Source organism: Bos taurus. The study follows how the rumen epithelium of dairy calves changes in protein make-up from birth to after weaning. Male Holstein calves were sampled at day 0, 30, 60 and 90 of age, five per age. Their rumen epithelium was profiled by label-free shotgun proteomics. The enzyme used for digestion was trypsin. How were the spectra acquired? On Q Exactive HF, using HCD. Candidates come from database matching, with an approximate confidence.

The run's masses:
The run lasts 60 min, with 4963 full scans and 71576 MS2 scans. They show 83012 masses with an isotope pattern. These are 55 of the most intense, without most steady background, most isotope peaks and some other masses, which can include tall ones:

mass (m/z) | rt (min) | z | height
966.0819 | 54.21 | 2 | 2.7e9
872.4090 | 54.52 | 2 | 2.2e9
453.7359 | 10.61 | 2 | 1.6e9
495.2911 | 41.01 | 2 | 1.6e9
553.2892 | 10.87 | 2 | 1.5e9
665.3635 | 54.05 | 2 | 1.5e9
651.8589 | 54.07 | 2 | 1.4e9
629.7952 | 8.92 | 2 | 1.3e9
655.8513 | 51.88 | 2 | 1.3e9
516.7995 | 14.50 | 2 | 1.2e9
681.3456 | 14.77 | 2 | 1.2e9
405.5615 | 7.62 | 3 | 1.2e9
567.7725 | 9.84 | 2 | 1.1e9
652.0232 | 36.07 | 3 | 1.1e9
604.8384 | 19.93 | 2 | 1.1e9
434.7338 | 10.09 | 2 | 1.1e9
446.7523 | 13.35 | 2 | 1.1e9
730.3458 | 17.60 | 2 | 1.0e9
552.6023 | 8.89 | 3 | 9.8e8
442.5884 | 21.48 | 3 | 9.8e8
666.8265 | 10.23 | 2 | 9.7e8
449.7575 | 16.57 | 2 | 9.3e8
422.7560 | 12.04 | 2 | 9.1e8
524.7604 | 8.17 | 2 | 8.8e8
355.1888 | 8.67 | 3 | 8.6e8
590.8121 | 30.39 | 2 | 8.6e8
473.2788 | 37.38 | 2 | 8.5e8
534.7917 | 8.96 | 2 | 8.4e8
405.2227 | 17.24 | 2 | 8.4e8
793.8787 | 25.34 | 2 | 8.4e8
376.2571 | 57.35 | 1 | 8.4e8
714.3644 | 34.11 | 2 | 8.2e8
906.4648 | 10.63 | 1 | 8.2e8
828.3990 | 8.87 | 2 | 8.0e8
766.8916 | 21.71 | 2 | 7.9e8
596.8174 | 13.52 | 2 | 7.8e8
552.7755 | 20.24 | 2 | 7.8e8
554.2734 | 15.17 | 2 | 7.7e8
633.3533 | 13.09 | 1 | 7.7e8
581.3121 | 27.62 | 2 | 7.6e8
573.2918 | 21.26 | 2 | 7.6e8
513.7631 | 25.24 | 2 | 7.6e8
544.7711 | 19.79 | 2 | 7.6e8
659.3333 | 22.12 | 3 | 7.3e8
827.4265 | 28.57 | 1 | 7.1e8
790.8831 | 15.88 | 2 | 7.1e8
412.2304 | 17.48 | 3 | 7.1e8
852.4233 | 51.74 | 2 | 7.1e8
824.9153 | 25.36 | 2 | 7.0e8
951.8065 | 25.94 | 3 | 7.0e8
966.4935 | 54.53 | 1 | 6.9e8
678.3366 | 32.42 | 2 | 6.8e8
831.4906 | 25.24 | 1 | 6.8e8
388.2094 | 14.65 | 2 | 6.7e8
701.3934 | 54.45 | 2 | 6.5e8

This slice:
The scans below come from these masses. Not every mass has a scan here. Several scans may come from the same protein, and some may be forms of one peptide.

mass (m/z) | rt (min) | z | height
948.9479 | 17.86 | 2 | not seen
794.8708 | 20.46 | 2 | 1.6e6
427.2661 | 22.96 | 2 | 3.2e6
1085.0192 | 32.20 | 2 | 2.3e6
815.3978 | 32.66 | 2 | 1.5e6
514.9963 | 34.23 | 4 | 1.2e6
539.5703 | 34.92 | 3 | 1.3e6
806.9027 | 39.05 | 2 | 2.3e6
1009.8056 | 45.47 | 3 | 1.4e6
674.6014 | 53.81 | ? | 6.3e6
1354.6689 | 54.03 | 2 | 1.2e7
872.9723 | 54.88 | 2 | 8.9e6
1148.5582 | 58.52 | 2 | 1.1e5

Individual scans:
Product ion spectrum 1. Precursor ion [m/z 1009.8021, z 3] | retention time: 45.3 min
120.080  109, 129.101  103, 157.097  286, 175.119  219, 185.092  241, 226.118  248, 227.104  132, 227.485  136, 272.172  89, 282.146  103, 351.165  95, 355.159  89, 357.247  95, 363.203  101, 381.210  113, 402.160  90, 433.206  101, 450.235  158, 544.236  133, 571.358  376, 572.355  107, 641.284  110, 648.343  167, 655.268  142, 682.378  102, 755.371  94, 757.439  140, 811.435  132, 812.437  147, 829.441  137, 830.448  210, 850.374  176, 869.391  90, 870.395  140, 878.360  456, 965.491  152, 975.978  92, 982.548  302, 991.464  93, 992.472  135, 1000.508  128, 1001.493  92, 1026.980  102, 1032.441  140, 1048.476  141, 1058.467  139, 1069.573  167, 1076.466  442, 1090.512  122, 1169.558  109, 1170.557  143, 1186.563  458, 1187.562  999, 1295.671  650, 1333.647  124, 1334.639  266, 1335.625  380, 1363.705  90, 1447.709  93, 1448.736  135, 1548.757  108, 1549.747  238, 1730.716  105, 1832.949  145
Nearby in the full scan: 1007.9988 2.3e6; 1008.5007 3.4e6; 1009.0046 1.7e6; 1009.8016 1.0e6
Matched peaks: 175.119 is y1 +R | 571.358 is y5 | 757.439 is y6 +W | 982.548 is y8 +PQ | 1069.573 is y9 +S | 1295.671 is y11 +PE | 648.343 is y11++ | 878.360 is b8 | 1076.466 is b10 +PT | 1730.716 is b16 | 1058.467 is b10-H2O | 850.374 is a8 | 355.159 is PQE internal | 433.206 is SFPT internal | 655.268 is PQEN[Deamidated]GQ internal | 120.080 is Imm-F
First choice: RADDEGSFPTPQEN[Deamidated]GQPESPQWPSLVR as its M+2 isotope, fairly high
Source protein: Family with sequence similarity 83 member H (FAM83H, A0A3Q1M4P9)

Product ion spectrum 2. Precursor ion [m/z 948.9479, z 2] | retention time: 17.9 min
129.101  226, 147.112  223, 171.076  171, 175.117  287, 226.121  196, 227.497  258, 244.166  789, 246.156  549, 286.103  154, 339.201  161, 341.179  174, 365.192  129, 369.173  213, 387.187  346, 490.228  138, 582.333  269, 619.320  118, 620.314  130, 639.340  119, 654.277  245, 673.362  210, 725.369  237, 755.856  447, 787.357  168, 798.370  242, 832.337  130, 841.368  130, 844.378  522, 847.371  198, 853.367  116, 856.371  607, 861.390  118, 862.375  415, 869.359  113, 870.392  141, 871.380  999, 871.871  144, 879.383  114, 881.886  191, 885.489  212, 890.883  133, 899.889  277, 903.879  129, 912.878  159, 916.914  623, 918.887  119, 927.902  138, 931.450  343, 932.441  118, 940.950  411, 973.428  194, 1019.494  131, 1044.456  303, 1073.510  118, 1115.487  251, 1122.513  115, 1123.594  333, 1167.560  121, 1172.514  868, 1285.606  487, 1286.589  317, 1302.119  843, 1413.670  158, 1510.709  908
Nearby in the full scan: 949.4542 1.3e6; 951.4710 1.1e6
Matched peaks: 175.117 is y1 +R | 246.156 is y2 +A | 490.228 is y4 +ED | 787.357 is y7 +PAE | 844.378 is y8 +G | 973.428 is y9 +E | 1044.456 is y10 +A | 1115.487 is y11 +A | 1172.514 is y12 +G | 1285.606 is y13 +L | 1413.670 is y15 +GA | 1510.709 is y16 +P | 755.856 is y16++ | 387.187 is b3 +KEE | 725.369 is b7 | 369.173 is b3-H2O | 853.367 is b18-NH3++ | 339.201 is PGAL internal
First choice: KEEPGALGAAEGPAEEDAR, high
Source protein: Family with sequence similarity 83 member H (FAM83H, A0A3Q1M4P9)

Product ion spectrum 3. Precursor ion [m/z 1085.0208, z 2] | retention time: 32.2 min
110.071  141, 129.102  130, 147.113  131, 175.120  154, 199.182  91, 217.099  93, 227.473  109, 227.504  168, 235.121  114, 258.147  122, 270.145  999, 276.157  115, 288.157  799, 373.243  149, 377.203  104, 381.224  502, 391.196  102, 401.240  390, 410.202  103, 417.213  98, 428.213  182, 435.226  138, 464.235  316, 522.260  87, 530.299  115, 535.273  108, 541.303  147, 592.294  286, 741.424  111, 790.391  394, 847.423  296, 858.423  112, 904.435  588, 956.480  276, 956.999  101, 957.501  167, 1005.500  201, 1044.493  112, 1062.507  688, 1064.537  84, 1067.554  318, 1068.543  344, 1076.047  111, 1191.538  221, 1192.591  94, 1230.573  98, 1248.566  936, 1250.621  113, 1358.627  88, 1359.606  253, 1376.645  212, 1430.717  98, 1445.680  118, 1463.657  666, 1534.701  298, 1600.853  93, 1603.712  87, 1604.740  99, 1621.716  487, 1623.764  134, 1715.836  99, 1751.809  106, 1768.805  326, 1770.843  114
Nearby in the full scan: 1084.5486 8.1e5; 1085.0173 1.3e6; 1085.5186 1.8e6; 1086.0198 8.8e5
Matched peaks: 147.113 is y1 +K | 276.157 is y2 +E | 377.203 is y3 +T | 464.235 is y4 +S | 535.273 is y5 +A | 592.294 is y6 +G | 790.391 is y8 +PT | 847.423 is y9 +G | 904.435 is y10 +G | 1005.500 is y11 +T | 1062.507 is y12 +G | 1191.538 is y13 +E | 1248.566 is y14 +G | 1376.645 is y15 +Q | 1463.657 is y16 +S | 1534.701 is y17 +A | 1621.716 is y18 +S | 1768.805 is y19 +F | 288.157 is b3 +SSL | 401.240 is b4 +I | 129.102 is y1-H2O | 258.147 is y2-H2O | 1044.493 is y12-H2O | 1230.573 is y14-H2O | 1358.627 is y15-H2O | 1359.606 is y15-NH3 | 1603.712 is y18-H2O | 270.145 is b3-H2O | 530.299 is b5-H2O | 373.243 is a4
First choice: SSLIFSASQGEGTGGPTGASTEK, high
Source protein: Family with sequence similarity 83 member H (FAM83H, A0A3Q1M4P9)

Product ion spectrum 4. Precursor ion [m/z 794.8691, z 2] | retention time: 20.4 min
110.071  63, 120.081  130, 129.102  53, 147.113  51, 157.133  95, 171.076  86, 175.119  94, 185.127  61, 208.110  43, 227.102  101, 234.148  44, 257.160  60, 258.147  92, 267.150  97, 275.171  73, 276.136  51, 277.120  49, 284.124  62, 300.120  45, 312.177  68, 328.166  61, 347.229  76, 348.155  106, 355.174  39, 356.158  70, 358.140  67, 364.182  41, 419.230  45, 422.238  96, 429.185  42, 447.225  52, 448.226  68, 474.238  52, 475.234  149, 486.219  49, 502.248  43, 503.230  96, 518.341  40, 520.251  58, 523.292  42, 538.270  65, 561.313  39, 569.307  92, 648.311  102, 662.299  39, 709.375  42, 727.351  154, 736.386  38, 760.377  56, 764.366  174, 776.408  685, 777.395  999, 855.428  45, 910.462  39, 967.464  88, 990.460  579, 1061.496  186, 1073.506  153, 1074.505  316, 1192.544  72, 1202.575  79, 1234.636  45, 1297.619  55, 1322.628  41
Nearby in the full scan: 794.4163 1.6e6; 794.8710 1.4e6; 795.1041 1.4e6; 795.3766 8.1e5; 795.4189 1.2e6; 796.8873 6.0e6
Matched peaks: 175.119 is y1 +R | 312.177 is y2 +H | 538.270 is y4 +PE | 764.366 is y6 +PE | 990.460 is y8 +PE | 1061.496 is y9 +A | 1192.544 is y10 +M | 110.071 is Imm-H
First choice: LGPEMAPEPEPEHR, fairly high
Source protein: Family with sequence similarity 83 member H (FAM83H, A0A3Q1M4P9)

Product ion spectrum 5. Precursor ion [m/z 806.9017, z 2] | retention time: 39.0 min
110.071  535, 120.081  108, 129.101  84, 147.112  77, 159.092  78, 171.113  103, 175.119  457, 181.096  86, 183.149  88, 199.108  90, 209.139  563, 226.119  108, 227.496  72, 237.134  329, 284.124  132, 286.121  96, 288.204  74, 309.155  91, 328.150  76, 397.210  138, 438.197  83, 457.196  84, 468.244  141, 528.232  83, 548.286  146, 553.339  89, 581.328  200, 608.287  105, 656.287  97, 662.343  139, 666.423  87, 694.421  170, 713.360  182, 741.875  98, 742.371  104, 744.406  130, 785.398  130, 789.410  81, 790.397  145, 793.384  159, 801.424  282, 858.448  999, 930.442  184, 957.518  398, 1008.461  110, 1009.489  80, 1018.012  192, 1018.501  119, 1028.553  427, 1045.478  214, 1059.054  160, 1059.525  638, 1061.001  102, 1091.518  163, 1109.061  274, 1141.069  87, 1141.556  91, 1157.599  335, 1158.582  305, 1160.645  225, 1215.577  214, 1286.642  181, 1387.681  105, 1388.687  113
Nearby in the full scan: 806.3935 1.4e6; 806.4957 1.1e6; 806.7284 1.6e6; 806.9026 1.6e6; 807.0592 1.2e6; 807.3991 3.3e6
Matched peaks: 175.119 is y1 +R | 288.204 is y2 +L | 744.406 is y6 | 801.424 is y7 +G | 858.448 is y8 +G | 957.518 is y9 +V | 1028.553 is y10 +A | 1157.599 is y11 +E | 1286.642 is y12 +E | 1387.681 is y13 +T | 226.119 is b3 +AGP | 656.287 is b7 | 309.155 is b4-H2O | 438.197 is b5-H2O | 286.121 is GPM internal | 328.150 is PTE internal | 528.232 is PTEEA internal | 1388.687 is y13 13C
First choice: AGPTEEAVGGPMEVLR, high
Source protein: Family with sequence similarity 83 member H (FAM83H, A0A3Q1M4P9)

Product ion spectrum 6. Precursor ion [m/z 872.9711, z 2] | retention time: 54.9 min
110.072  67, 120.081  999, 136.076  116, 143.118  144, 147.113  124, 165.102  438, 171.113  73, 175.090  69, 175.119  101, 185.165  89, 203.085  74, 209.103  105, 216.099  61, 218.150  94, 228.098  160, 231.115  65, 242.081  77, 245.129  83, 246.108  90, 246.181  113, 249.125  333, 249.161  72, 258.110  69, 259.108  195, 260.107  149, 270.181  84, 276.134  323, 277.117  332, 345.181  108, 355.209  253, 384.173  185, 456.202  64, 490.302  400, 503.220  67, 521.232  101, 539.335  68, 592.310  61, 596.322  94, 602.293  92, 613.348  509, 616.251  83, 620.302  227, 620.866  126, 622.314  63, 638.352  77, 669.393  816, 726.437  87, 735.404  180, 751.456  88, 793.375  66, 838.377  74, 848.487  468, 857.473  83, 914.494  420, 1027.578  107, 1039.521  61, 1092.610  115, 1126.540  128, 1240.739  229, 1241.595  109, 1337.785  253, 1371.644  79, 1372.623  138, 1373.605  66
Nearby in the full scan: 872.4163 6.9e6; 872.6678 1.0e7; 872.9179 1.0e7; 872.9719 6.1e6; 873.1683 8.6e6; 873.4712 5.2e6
Matched peaks: 147.113 is y1 +K | 246.181 is y2 +V | 490.302 is y4 +PF | 1240.739 is y11 | 620.866 is y11++ | 1337.785 is y12 +P | 669.393 is y12++ | 277.117 is b2 +EF | 259.108 is b2-H2O | 249.125 is a2 | 638.352 is PGLQEL internal | 120.081 is Imm-F
First choice: EFMPPGLQELIPFVK, fairly high
Source protein: Serine--tRNA ligase, cytoplasmic (SARS1, Q9GMB8)
Likely interfering peptide: TDEGNVLFSPAGISTTIGMLPPMIR [z=3] - 175.119 is y1 | 613.348 is y5 | 726.437 is y6 | 857.473 is y7 | 914.494 is y8 | 1027.578 is y9

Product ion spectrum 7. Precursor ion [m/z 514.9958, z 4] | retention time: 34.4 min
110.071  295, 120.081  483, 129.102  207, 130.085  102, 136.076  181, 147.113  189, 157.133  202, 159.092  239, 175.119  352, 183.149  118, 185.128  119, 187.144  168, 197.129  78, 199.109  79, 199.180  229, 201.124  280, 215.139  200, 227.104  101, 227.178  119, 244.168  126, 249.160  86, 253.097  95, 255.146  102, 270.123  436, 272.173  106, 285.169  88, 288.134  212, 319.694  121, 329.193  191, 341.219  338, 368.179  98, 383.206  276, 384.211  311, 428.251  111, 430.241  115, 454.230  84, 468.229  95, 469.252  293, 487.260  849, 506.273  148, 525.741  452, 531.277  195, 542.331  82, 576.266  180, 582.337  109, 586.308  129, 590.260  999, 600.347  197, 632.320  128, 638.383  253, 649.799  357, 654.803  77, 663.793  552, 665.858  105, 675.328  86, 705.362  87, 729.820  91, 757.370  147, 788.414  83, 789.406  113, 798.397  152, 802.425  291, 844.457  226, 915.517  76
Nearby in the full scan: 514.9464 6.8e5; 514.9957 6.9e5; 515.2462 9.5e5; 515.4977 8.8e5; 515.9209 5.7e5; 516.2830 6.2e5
Matched peaks: 175.119 is y1 +R | 272.173 is y2 +P | 329.193 is y3 +G | 430.241 is y4 +T | 487.260 is y5 +G | 600.347 is y6 +L | 285.169 is b3 +AGR | 586.308 is b6 +PGF | 798.397 is b8 +PD | 468.229 is b9++ +H | 525.741 is b10++ +D | 590.260 is b11++ +E | 663.793 is b12++ +F | 255.146 is y2-NH3 | 469.252 is y5-H2O | 582.337 is y6-H2O | 654.803 is b12-H2O++ | 110.071 is Imm-H | 120.081 is Imm-F
First choice: AGRPGFPDHDEFMLGTGPR, high
Source protein: Family with sequence similarity 83 member H (FAM83H, A0A3Q1M4P9)

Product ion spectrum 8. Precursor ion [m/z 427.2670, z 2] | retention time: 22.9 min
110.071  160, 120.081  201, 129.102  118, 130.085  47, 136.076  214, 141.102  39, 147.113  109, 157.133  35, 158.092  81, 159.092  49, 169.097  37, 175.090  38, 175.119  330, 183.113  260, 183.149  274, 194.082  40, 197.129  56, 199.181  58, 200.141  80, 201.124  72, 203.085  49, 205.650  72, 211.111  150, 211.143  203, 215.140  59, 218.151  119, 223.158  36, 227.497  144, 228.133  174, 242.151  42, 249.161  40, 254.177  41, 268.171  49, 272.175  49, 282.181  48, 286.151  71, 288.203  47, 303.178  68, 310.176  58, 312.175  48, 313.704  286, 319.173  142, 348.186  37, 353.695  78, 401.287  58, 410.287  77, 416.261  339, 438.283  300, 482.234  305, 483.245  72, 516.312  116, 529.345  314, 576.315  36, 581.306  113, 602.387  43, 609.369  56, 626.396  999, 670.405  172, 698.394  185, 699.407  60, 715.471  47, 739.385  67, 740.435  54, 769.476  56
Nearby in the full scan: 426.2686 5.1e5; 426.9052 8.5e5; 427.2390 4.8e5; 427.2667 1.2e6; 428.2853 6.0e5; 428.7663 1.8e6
Matched peaks: 175.119 is y1 +R | 303.178 is y2 +Q | 416.261 is y3 +I | 529.345 is y4 +L | 626.396 is y5 +P | 313.704 is y5++ | 740.435 is y6 +N | 228.133 is b2 +LN | 158.092 is y1-NH3 | 286.151 is y2-NH3 | 609.369 is y5-NH3 | 211.111 is b2-NH3 | 200.141 is a2
First choice: LNPLIQR, high
Source protein: Family with sequence similarity 83 member H (FAM83H, A0A3Q1M4P9)

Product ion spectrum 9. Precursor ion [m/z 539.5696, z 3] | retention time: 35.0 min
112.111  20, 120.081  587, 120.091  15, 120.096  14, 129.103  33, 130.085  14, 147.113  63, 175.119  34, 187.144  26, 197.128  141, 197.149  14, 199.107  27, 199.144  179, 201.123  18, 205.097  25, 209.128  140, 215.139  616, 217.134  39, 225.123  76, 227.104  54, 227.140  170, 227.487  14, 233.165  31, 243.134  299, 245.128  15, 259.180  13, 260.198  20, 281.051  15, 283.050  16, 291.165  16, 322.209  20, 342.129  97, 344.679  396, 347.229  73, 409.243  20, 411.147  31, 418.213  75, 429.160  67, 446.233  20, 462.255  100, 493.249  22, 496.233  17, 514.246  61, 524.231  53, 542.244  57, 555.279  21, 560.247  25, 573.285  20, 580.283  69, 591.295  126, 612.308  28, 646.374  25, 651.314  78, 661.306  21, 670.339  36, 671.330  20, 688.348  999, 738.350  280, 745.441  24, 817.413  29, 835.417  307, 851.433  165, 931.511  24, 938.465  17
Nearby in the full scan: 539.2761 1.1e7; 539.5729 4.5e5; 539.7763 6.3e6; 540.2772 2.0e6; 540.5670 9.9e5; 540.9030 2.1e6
Matched peaks: none made
First choice: none found
Part of the spectrum fits: ELFPEDSLK [z=2] - 147.113 is y1 | 243.134 is b2 | 260.198 is y2 | 347.229 is y3 | 462.255 is y4 | 591.295 is y5 | 688.348 is y6 | 835.417 is y7

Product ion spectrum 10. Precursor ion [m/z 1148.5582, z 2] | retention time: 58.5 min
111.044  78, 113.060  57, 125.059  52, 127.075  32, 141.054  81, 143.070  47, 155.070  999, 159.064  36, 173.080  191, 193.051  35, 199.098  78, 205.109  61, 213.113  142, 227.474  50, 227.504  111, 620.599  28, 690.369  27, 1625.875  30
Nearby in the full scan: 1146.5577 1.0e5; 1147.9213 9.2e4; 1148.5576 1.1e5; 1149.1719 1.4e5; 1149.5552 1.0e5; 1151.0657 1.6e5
Matched peaks: none made
First choice: unknown

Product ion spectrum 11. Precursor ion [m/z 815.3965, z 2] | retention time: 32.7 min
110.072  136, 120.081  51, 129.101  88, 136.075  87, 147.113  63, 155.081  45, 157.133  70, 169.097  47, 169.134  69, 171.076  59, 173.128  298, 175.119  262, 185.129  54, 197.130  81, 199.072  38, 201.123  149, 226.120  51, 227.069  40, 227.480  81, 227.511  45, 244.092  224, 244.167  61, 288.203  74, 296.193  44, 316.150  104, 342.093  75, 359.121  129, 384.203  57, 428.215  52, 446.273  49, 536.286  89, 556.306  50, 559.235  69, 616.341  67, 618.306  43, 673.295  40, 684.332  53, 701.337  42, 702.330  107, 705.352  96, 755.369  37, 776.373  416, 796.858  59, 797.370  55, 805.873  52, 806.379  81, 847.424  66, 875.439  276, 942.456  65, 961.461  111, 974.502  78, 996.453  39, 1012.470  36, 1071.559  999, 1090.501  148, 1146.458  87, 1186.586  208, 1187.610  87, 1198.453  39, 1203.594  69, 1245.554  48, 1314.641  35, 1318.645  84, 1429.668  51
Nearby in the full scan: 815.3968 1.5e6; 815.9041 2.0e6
Matched peaks: 175.119 is y1 +R | 288.203 is y2 +I | 616.341 is y5 +AQE | 776.373 is y6 +C[Carbamidomethyl] | 875.439 is y7 +V | 974.502 is y8 +V | 1071.559 is y9 +P | 536.286 is y9++ | 1186.586 is y10 +D | 1314.641 is y11 +Q | 1429.668 is y12 +D | 201.123 is b2 +SL | 316.150 is b3 +D | 559.235 is b5 +QD | 996.453 is b9-H2O | 173.128 is a2 | 169.134 is PV-CO internal | 197.130 is PV internal | 244.092 is DQ internal | 359.121 is DQD internal
First choice: SLDQDPVVC[Carbamidomethyl]AQEIR, high
Source protein: Heat shock protein 105 kDa (HSPH1, Q0IIM3)
Likely interfering peptide: ALQDLENAASGDATVR [z=2] - 185.129 is b2 | 428.215 is b4 | 446.273 is y4 | 705.352 is y7 | 847.424 is y9 | 1203.594 is y12

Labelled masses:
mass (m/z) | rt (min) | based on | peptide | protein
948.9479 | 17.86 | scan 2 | KEEPGALGAAEGPAEEDAR | FAM83H
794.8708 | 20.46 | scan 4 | LGPEMAPEPEPEHR | FAM83H
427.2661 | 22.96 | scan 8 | LNPLIQR | FAM83H
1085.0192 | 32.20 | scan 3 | SSLIFSASQGEGTGGPTGASTEK | FAM83H
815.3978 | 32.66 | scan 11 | SLDQDPVVC[Carbamidomethyl]AQEIR | HSPH1
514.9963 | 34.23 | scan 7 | AGRPGFPDHDEFMLGTGPR | FAM83H
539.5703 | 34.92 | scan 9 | unknown | -
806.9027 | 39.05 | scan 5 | AGPTEEAVGGPMEVLR | FAM83H
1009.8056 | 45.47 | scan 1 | RADDEGSFPTPQEN[Deamidated]GQPESPQWPSLVR as its M+2 isotope | FAM83H
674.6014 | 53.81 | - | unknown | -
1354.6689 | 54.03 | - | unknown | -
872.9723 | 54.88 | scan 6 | EFMPPGLQELIPFVK | SARS1
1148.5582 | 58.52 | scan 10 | unknown | -

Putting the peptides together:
- Scans 1, 2, 3, 4, 5, 7 and 8: 7 peptides of Family with sequence similarity 83 member H (FAM83H, A0A3Q1M4P9). These scans cover residues 670-688, 748-761, 865-871, 877-899, 1141-1156, 1173-1199 and 1335-1353 of its 1372 residues.